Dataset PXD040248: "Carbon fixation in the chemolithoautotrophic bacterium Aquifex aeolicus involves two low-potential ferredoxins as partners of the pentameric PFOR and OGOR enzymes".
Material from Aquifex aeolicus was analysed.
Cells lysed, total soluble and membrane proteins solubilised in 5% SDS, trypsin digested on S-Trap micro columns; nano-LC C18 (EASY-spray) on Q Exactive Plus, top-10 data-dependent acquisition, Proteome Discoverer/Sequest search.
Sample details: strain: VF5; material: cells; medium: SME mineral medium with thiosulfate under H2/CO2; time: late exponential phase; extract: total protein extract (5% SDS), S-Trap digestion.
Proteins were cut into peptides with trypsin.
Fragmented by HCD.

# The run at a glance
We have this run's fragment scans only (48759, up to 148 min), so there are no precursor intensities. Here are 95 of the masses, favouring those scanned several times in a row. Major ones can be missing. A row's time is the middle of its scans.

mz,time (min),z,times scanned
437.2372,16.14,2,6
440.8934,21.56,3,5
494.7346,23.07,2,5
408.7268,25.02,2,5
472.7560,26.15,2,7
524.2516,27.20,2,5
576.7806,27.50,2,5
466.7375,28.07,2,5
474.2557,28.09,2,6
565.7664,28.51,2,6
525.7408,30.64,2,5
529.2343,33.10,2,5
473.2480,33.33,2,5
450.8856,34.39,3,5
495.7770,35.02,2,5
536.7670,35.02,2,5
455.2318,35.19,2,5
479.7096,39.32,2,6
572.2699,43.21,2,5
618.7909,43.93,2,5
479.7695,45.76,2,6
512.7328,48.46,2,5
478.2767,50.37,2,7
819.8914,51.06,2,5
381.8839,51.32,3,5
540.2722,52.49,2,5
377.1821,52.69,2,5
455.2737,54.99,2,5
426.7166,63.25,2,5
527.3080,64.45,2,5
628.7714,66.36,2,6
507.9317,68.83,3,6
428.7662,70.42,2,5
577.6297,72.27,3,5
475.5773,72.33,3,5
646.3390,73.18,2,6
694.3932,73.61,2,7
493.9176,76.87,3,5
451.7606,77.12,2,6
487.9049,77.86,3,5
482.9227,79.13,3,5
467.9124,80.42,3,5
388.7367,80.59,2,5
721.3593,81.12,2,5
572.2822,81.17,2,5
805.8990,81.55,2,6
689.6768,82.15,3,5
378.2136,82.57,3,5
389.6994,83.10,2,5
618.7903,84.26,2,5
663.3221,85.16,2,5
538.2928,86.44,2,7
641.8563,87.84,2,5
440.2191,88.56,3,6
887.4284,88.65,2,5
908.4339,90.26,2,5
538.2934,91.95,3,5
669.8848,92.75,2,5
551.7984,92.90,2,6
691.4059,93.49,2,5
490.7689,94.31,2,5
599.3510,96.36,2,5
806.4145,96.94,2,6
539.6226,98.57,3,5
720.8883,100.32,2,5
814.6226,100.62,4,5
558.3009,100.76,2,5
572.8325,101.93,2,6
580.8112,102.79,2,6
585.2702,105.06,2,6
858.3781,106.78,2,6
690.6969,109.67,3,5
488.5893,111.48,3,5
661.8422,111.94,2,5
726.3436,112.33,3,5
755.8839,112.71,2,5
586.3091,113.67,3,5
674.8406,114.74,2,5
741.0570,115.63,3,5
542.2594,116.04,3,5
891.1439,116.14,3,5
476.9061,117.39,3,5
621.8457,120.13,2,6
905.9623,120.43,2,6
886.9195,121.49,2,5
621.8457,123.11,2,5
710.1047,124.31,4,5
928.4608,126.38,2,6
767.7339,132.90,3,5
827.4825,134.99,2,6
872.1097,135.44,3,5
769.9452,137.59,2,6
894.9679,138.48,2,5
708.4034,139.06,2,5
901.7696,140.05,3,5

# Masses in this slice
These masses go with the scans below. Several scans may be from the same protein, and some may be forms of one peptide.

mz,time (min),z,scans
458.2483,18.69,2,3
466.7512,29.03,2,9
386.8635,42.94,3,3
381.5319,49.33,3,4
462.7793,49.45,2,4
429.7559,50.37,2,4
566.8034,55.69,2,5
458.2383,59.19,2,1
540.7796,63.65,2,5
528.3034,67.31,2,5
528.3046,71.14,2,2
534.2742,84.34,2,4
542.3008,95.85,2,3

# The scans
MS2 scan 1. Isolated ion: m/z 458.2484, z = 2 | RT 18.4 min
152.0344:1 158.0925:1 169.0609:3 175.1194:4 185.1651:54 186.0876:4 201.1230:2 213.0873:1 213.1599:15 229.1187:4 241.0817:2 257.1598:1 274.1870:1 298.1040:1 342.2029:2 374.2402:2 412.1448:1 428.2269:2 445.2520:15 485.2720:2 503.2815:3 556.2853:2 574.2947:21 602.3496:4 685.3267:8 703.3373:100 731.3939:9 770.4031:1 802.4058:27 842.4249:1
Peak annotations:
  175.1194 y1 +R
  274.1870 y2 +V
  445.2520 y4 +GN
  574.2947 y5 +E
  703.3373 y6 +E
  802.4058 y7 +V
  213.1599 b2 +IV
  342.2029 b3 +E
  158.0925 y1-NH3
  257.1598 y2-NH3
  428.2269 y4-NH3
  556.2853 y5-H2O
  685.3267 y6-H2O
  185.1651 a2
  201.1230 internal-VE-CO
  229.1187 internal-VE
Peptide call: IVEEGNVR (0.99)
From: Large ribosomal subunit protein uL24 (rplX, O67569)

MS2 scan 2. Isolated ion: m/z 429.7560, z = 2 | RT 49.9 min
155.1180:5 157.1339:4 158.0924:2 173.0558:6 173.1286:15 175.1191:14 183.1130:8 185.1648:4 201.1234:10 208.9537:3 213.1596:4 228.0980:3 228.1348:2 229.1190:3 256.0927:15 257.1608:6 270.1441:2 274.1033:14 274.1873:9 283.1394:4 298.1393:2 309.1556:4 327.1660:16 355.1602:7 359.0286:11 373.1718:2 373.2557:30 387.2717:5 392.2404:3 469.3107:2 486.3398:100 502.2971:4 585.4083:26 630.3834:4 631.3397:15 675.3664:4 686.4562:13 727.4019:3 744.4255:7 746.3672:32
Peak annotations:
  175.1191 y1 +R
  274.1873 y2 +V
  373.2557 y3 +V
  486.3398 y4 +L
  585.4083 y5 +V
  686.4562 y6 +T
  173.0558 b2 +GD
  274.1033 b3 +T
  373.1718 b4 +V
  158.0924 y1-NH3
  257.1608 y2-NH3
  469.3107 y4-NH3
  392.2404 y7-H2O 2+
  256.0927 b3-H2O
  355.1602 b4-H2O
  173.1286 internal-TV-CO
  183.1130 internal-TV-H2O
  185.1648 internal-VL-CO
  201.1234 internal-TV
  213.1596 internal-VL
Peptide call: GDTVLVVR (0.99)
From: Large ribosomal subunit protein uL24 (rplX, O67569)
Further peaks fit a co-eluting peptide: IDEDVIR/2 at m/z 430.23, with b2 229.1190, y3 387.2717, y4 502.2971, y5 631.3397, y6 746.3672

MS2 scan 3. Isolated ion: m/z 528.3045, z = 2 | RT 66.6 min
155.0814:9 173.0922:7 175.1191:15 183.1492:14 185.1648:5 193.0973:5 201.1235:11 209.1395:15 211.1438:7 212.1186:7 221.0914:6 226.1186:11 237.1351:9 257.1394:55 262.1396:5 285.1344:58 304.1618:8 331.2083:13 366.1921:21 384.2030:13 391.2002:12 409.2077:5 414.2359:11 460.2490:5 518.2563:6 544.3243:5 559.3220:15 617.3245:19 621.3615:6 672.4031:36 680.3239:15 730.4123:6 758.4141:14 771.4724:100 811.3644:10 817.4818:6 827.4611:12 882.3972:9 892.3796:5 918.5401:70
Peak annotations:
  175.1191 y1 +R
  331.2083 y3 +GV
  460.2490 y4 +E
  559.3220 y5 +V
  672.4031 y6 +I
  771.4724 y7 +V
  918.5401 y8 +F
  285.1344 b2 +HF
  384.2030 b3 +V
  366.1921 b3-H2O
  257.1394 a2
Peptide call: HFVIVEGVR (0.99)
From: Large ribosomal subunit protein uL24 (rplX, O67569)

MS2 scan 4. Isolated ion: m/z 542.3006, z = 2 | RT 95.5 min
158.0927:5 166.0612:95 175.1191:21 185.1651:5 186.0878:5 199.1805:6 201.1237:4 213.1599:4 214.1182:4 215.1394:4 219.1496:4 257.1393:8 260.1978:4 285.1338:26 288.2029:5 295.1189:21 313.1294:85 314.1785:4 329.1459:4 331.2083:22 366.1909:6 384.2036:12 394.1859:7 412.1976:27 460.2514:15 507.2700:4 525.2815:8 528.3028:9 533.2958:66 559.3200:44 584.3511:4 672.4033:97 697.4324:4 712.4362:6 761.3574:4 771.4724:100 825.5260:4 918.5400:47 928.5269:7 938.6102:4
Compared with scan 3, this peptide measures about 27.99 Da heavier. The peaks in common include scan 3's y1, y3, y4, y5, y6, y7 and y8. Moved by the same mass: that scan's b2 to 313.1294, b3 to 412.1976.
Peak annotations:
  175.1191 y1 +R
  331.2083 y3 +GV
  460.2514 y4 +E
  559.3200 y5 +V
  672.4033 y6 +I
  771.4724 y7 +V
  918.5400 y8 +F
  166.0612 b1 +(fo)-H
  313.1294 b2 +F
  412.1976 b3 +V
  525.2815 b4 +I
  158.0927 y1-NH3
  314.1785 y3-NH3
  295.1189 b2-H2O
  394.1859 b3-H2O
  507.2700 b4-H2O
  285.1338 a2
  384.2036 a3
  533.2958 parent-H2O 2+
  185.1651 internal-VI-CO
  213.1599 internal-VI
Peptide call: (fo)-HFVIVEGVR (0.90)
From: Large ribosomal subunit protein uL24 (rplX, O67569)

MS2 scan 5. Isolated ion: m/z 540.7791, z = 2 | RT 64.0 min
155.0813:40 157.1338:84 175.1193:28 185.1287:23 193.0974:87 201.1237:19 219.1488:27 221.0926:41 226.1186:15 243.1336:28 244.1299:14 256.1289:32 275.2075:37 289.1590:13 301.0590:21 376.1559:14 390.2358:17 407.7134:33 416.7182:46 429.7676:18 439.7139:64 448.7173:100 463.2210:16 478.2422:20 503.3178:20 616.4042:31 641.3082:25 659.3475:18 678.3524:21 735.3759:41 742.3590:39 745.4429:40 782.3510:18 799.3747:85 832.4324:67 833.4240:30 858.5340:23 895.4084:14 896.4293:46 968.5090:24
Peak annotations: no ion series assigned
Peptide call: none found
Some peaks fit a peptide that may have been co-isolated: GYIEIIDKK/2 at m/z 539.81, with b2 221.0926, y2 275.2075, y3 390.2358, b4 463.2210, y4 503.3178, y5 616.4042, y6 745.4429, y7 858.5340

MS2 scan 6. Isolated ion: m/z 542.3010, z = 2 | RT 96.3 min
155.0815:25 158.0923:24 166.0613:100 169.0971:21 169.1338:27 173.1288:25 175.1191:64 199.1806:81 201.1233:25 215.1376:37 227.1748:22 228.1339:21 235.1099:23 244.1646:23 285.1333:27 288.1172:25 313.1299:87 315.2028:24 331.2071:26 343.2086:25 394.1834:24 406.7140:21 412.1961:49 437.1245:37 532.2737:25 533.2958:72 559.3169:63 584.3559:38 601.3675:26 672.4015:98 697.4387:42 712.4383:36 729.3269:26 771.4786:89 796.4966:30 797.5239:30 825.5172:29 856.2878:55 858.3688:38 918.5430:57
Same precursor as scan 4. Recurring here: that scan's b2, b3, y1, y3, y5, y6, y7 and y8.
Peak annotations:
  175.1191 y1 +R
  331.2071 y3 +GV
  559.3169 y5 +VE
  672.4015 y6 +I
  771.4786 y7 +V
  918.5430 y8 +F
  166.0613 b1 +(fo)-H
  313.1299 b2 +F
  412.1961 b3 +V
  158.0923 y1-NH3
  394.1834 b3-H2O
  285.1333 a2
  533.2958 parent-H2O 2+
Peptide call: (fo)-HFVIVEGVR (0.90)
From: Large ribosomal subunit protein uL24 (rplX, O67569)

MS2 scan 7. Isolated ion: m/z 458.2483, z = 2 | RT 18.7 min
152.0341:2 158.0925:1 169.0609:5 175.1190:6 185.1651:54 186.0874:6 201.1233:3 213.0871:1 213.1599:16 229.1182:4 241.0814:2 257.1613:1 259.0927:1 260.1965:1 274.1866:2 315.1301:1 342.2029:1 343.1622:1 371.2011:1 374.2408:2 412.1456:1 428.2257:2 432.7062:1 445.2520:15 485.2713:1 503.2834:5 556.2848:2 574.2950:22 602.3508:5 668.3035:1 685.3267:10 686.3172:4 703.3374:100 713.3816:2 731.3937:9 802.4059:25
Same precursor as scan 1 and at about the same time. Recurring here: that scan's b2, b3, y1, y2, y4, y5, y6 and y7.
Peak annotations:
  175.1190 y1 +R
  274.1866 y2 +V
  445.2520 y4 +GN
  574.2950 y5 +E
  703.3374 y6 +E
  802.4059 y7 +V
  213.1599 b2 +IV
  342.2029 b3 +E
  158.0925 y1-NH3
  257.1613 y2-NH3
  371.2011 y3-NH3
  428.2257 y4-NH3
  556.2848 y5-H2O
  685.3267 y6-H2O
  686.3172 y6-NH3
  185.1651 a2
  201.1233 internal-VE-CO
  229.1182 internal-VE
  241.0814 internal-EE-H2O
  259.0927 internal-EE
Peptide call: IVEEGNVR (0.99)
From: Large ribosomal subunit protein uL24 (rplX, O67569)

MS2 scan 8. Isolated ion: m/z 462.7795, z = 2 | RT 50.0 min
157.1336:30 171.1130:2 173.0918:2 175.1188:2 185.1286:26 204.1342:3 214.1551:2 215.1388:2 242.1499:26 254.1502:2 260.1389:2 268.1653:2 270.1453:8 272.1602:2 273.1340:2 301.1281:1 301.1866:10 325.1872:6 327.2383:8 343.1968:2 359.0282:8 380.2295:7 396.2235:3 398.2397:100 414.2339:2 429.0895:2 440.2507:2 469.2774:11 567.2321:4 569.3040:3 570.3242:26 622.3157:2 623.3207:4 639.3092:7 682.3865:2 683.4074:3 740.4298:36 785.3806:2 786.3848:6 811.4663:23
Peak annotations:
  204.1342 y2 +GK
  301.1866 y3 +P
  398.2397 y4 +P
  469.2774 y5 +A
  570.3242 y6 +T
  683.4074 y7 +I
  740.4298 y8 +G
  811.4663 y9 +A
  185.1286 b2 +IA
  242.1499 b3 +G
  380.2295 y4-H2O
  157.1336 a2
  214.1551 a3
  171.1130 internal-GI
  173.0918 internal-TA
  215.1388 internal-IT
  254.1502 internal-GIT-H2O
  270.1453 internal-TAP
  272.1602 internal-GIT
  343.1968 internal-AGIT
Peptide call: IAGITAPPGK (0.99)
From: Succinate--CoA ligase [ADP-forming] subunit alpha (sucD, O67547)

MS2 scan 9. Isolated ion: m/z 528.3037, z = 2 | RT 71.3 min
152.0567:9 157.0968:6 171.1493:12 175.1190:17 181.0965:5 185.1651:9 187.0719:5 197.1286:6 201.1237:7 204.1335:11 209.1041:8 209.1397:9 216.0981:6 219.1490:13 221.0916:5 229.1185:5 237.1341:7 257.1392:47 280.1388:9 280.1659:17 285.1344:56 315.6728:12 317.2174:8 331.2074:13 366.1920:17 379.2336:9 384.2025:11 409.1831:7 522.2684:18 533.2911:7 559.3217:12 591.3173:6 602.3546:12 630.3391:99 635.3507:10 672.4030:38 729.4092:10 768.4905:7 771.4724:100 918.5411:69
The same precursor as scan 3, but 5 min later. Recurring here: that scan's b2, b3, y1, y3, y5, y6, y7 and y8.
Peak annotations:
  175.1190 y1 +R
  331.2074 y3 +GV
  559.3217 y5 +VE
  280.1659 y5 2+
  672.4030 y6 +I
  771.4724 y7 +V
  918.5411 y8 +F
  285.1344 b2 +HF
  384.2025 b3 +V
  366.1920 b3-H2O
  257.1392 a2
  157.0968 internal-GV
  187.0719 internal-EG
  201.1237 internal-VE-CO
  229.1185 internal-VE
Peptide call: HFVIVEGVR (0.99)
From: Large ribosomal subunit protein uL24 (rplX, O67569)
Further peaks fit a co-eluting peptide: AHAELINTEGEVIGK/3 at m/z 527.61, with y2 204.1335, b2 209.1041, b3 280.1388, y3 317.2174, b4 409.1831, b5 522.2684, y6 602.3546, b6 635.3507

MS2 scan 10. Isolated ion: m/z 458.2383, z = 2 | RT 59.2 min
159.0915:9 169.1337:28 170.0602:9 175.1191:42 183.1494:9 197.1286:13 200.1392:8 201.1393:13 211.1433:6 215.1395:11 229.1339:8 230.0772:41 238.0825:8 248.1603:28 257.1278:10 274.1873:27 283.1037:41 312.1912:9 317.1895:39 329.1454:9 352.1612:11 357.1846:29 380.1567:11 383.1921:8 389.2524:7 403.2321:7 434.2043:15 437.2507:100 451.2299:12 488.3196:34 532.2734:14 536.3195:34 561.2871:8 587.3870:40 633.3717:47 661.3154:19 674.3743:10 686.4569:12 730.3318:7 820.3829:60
Peak annotations:
  175.1191 y1 +R
  274.1873 y2 +V
  437.2507 y3 +Y
  536.3195 y4 +V
  633.3717 y5 +P
  317.1895 y5 2+
  283.1037 b3 +(pyro)-QGN
  380.1567 b4 +P
  352.1612 a4
Peptide call: (pyro)-QGNPVYVR (0.99)
From: Large ribosomal subunit protein uL24 (rplX, O67569)
Further peaks fit a co-eluting peptide: DNVVVTIR/2 at m/z 458.27, with b2 230.0772, b3 329.1454, y3 389.2524, y4 488.3196, y5 587.3870, y6 686.4569

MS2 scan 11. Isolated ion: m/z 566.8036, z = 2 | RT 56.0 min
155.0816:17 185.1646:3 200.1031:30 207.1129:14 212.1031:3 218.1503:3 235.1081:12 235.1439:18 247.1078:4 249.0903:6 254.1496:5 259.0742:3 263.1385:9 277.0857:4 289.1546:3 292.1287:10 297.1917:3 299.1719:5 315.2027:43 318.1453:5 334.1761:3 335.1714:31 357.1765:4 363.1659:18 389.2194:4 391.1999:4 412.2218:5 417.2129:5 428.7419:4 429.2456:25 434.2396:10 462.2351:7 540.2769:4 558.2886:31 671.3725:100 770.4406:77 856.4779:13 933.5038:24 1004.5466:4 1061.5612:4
Peak annotations:
  218.1503 y2 +AK
  315.2027 y3 +P
  429.2456 y4 +N
  558.2886 y5 +E
  671.3725 y6 +I
  770.4406 y7 +V
  933.5038 y8 +Y
  1004.5466 y9 +A
  1061.5612 y10 +G
  200.1031 b3 +AGA
  363.1659 b4 +Y
  462.2351 b5 +V
  297.1917 y3-H2O
  412.2218 y4-NH3
  540.2769 y5-H2O
  335.1714 a4
  434.2396 a5
  207.1129 internal-AY-CO
  212.1031 internal-NP
  235.1081 internal-AY
  235.1439 internal-YV-CO
  263.1385 internal-YV
  292.1287 internal-GAY
  334.1761 internal-AYV
  357.1765 internal-IEN
  391.1999 internal-GAYV
Peptide call: AGAYVIENPAK (0.99)
From: Succinate--CoA ligase [ADP-forming] subunit alpha (sucD, O67547)

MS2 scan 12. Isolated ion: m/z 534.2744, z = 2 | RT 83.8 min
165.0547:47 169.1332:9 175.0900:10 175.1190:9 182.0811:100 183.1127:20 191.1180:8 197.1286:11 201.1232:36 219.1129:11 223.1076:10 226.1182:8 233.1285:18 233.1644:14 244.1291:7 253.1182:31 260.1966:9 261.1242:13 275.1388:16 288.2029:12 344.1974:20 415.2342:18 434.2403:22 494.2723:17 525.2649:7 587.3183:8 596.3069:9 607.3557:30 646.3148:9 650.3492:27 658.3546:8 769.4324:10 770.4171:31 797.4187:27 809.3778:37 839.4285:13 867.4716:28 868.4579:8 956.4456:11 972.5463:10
Peak annotations:
  182.0811 y1 +Y
  253.1182 y2 +A
  596.3069 y5 +PVF
  839.4285 y7 +DK
  650.3492 b6-H2O
  797.4187 b7-H2O
  868.4579 b8-H2O
  201.1232 a2
  525.2649 parent-H2O 2+
  344.1974 internal-PVF
  415.2342 internal-PVFA
Peptide call: EVDKPVFAY (0.99)
From: Succinate--CoA ligase [ADP-forming] subunit alpha (sucD, O67547)

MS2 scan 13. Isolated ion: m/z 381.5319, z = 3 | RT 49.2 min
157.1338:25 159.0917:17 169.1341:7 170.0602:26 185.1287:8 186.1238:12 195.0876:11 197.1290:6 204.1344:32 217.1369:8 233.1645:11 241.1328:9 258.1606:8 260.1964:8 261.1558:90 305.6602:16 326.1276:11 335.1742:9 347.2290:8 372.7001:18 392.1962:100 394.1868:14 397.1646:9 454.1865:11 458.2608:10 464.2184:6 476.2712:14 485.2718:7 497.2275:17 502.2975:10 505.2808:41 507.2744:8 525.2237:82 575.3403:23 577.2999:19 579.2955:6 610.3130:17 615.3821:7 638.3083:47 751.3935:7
Peak annotations:
  204.1344 y2 +GK
  261.1558 y3 +G
  392.1962 y4 +M
  505.2808 y5 +I
  326.1276 b3 +MGH
  397.1646 b4 +A
  454.1865 b5 +G
  525.2237 b6 +A
  638.3083 b7 +I
  751.3935 b8 +I
  186.1238 y2-H2O
  497.2275 a6
  610.3130 a7
  157.1338 internal-AI-CO
  185.1287 internal-AI
  195.0876 internal-GH
Peptide call: MGHAGAIIMGGK (0.99)
From: Succinate--CoA ligase [ADP-forming] subunit alpha (sucD, O67547)

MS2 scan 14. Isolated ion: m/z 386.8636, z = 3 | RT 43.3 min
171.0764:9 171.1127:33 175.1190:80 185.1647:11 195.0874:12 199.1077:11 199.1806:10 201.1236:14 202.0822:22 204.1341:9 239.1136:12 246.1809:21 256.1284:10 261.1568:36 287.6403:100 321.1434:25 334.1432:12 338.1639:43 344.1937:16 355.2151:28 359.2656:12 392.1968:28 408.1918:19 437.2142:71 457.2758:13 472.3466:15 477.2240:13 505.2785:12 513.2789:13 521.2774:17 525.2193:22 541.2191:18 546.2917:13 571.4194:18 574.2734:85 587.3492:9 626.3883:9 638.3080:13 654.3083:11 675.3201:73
Against scan 13, this peptide measures about 16.00 Da heavier. Shared peaks include that scan's b6, b7, y2 and y3. Shifted by that mass: that scan's y4 to 408.1918, y5 to 521.2774.
Peak annotations:
  204.1341 y2 +GK
  261.1568 y3 +G
  408.1918 y4 +M(ox)
  521.2774 y5 +I
  525.2193 b6
  638.3080 b7 +I
  344.1937 y4-CH4SO
  457.2758 y5-CH4SO
Peptide call: MGHAGAIIM(ox)GGK (0.75); M(ox)GHAGAIIMGGK (0.15)
From: Succinate--CoA ligase [ADP-forming] subunit alpha (sucD, O67547)

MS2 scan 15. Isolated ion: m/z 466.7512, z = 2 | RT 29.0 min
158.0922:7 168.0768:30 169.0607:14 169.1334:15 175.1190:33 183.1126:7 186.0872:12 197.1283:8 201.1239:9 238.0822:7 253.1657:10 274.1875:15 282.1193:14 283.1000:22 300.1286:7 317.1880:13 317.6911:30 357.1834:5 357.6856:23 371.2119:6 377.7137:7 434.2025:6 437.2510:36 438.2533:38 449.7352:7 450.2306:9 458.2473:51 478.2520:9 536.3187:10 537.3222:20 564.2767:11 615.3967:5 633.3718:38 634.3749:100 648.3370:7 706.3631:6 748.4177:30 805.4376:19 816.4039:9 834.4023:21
Compared with scan 10, the neutral mass is about 17.03 Da heavier. The peaks in common include that scan's y1, y2, y3, y4, y5 and y5 2+. Shifted by that mass: that scan's b3 to 300.1286.
Peak annotations:
  175.1190 y1 +R
  274.1875 y2 +V
  437.2510 y3 +Y
  536.3187 y4 +V
  633.3718 y5 +P
  317.1880 y5 2+
  186.0872 b2 +QG
  300.1286 b3 +N
  168.0768 b2-H2O
  169.0607 b2-NH3
  282.1193 b3-H2O
  283.1000 b3-NH3
  158.0922 a2
Peptide call: QGNPVYVR (0.99)
From: Large ribosomal subunit protein uL24 (rplX, O67569)

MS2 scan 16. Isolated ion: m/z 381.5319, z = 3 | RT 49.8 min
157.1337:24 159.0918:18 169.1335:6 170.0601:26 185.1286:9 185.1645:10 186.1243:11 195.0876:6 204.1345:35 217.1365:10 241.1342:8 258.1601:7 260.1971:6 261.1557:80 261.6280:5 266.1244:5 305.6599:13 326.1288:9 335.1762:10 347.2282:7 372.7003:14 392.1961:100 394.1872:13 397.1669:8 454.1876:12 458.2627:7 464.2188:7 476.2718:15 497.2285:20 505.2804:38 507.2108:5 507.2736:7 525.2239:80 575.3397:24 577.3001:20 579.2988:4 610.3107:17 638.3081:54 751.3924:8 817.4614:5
Same precursor as scan 13. Recurring here: that scan's b5, b6, b7, b8, y2, y3, y4 and y5.
Peak annotations:
  204.1345 y2 +GK
  261.1557 y3 +G
  392.1961 y4 +M
  505.2804 y5 +I
  817.4614 y9
  326.1288 b3 +MGH
  397.1669 b4 +A
  454.1876 b5 +G
  525.2239 b6 +A
  638.3081 b7 +I
  751.3924 b8 +I
  186.1243 y2-H2O
  507.2108 b6-H2O
  497.2285 a6
  610.3107 a7
  157.1337 internal-AI-CO
  185.1286 internal-AI
  195.0876 internal-GH
  266.1244 internal-GHA
Peptide call: MGHAGAIIMGGK (0.99)
From: Succinate--CoA ligase [ADP-forming] subunit alpha (sucD, O67547)

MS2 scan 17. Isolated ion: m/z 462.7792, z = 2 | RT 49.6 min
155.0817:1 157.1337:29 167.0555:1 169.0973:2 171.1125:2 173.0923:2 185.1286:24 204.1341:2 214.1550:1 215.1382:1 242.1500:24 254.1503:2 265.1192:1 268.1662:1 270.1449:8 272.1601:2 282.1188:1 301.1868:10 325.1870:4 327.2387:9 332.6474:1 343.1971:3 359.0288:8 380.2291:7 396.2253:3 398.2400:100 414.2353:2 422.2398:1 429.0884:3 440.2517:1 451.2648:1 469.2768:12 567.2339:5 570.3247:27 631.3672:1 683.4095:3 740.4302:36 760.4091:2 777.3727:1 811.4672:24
The same precursor as scan 8 and at about the same time. Shared peaks include scan 8's y2, y3, y4, y5, y6, y7, y8 and y9.
Peak annotations:
  204.1341 y2 +GK
  301.1868 y3 +P
  398.2400 y4 +P
  469.2768 y5 +A
  570.3247 y6 +T
  683.4095 y7 +I
  740.4302 y8 +G
  811.4672 y9 +A
  185.1286 b2 +IA
  242.1500 b3 +G
  380.2291 y4-H2O
  157.1337 a2
  214.1550 a3
  155.0817 internal-PG
  169.0973 internal-AP
  171.1125 internal-GI
  173.0923 internal-TA
  215.1382 internal-IT
  254.1503 internal-GIT-H2O
  270.1449 internal-TAP
  272.1601 internal-GIT
  343.1971 internal-AGIT
Peptide call: IAGITAPPGK (0.99)
From: Succinate--CoA ligase [ADP-forming] subunit alpha (sucD, O67547)

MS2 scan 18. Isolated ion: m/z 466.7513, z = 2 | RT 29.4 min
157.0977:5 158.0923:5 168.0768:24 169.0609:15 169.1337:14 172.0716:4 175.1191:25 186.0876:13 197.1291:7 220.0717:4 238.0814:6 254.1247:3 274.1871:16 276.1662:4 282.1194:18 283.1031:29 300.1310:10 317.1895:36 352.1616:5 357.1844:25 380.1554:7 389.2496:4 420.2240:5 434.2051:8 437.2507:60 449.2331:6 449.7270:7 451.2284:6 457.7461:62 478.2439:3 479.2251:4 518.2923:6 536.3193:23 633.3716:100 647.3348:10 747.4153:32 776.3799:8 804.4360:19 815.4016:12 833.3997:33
Same precursor as scan 15 and at about the same time. Recurring here: scan 15's b2, b3, y1, y2, y3, y4, y5 and y5 2+.
Peak annotations:
  175.1191 y1 +R
  274.1871 y2 +V
  437.2507 y3 +Y
  536.3193 y4 +V
  633.3716 y5 +P
  317.1895 y5 2+
  747.4153 y6 +N
  804.4360 y7 +G
  186.0876 b2 +QG
  300.1310 b3 +N
  420.2240 y3-NH3
  168.0768 b2-H2O
  169.0609 b2-NH3
  282.1194 b3-H2O
  283.1031 b3-NH3
  380.1554 b4-NH3
  478.2439 b5-H2O
  479.2251 b5-NH3
  158.0923 a2
  457.7461 parent-H2O 2+
  169.1337 internal-PV-CO
  172.0716 internal-GN
  197.1291 internal-PV
Peptide call: QGNPVYVR (0.99)
From: Large ribosomal subunit protein uL24 (rplX, O67569)

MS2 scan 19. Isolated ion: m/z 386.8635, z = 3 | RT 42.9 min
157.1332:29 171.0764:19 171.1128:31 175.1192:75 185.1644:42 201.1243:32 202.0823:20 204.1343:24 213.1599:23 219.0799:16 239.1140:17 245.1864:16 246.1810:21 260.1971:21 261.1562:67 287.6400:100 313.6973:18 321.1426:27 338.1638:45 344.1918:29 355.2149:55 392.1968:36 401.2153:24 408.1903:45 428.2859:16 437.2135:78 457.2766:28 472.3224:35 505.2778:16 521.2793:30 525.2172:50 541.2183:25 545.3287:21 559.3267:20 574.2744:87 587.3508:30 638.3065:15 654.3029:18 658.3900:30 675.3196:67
Against scan 13, the neutral mass is about 15.99 Da heavier. The peaks in common include scan 13's b6, b7, y2 and y3. Moved by the same mass: that scan's y4 to 408.1903, y5 to 521.2793.
Peak annotations:
  204.1343 y2 +GK
  261.1562 y3 +G
  408.1903 y4 +M(ox)
  521.2793 y5 +I
  525.2172 b6
  638.3065 b7 +I
  344.1918 y4-CH4SO
  457.2766 y5-CH4SO
Peptide call: MGHAGAIIM(ox)GGK (0.50); M(ox)GHAGAIIMGGK (0.35)
From: Succinate--CoA ligase [ADP-forming] subunit alpha (sucD, O67547)

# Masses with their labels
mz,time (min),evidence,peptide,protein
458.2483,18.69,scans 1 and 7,IVEEGNVR,rplX
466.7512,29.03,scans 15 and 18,QGNPVYVR,rplX
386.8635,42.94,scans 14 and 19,MGHAGAIIM(ox)GGK (site uncertain),sucD
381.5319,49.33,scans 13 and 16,MGHAGAIIMGGK,sucD
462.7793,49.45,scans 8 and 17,IAGITAPPGK,sucD
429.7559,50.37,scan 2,GDTVLVVR,rplX
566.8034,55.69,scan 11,AGAYVIENPAK,sucD
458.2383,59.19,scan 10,(pyro)-QGNPVYVR,rplX
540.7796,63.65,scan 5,unlabelled,-
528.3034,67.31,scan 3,HFVIVEGVR,rplX
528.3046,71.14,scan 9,HFVIVEGVR,rplX
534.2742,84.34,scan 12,EVDKPVFAY,sucD
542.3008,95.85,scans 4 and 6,(fo)-HFVIVEGVR,rplX

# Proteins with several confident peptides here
- Scans 1, 2, 3, 4, 6, 7, 9, 10, 15 and 18: 4 peptides of Large ribosomal subunit protein uL24 (rplX, O67569). These scans cover residues 9-16, 39-55 and 101-108 of its 132 residues.
- Scans 8, 11, 12, 13, 14, 16, 17 and 19: 4 peptides of Succinate--CoA ligase [ADP-forming] subunit alpha (sucD, O67547). These scans cover residues 227-245, 247-258 and 271-281 of its 305 residues.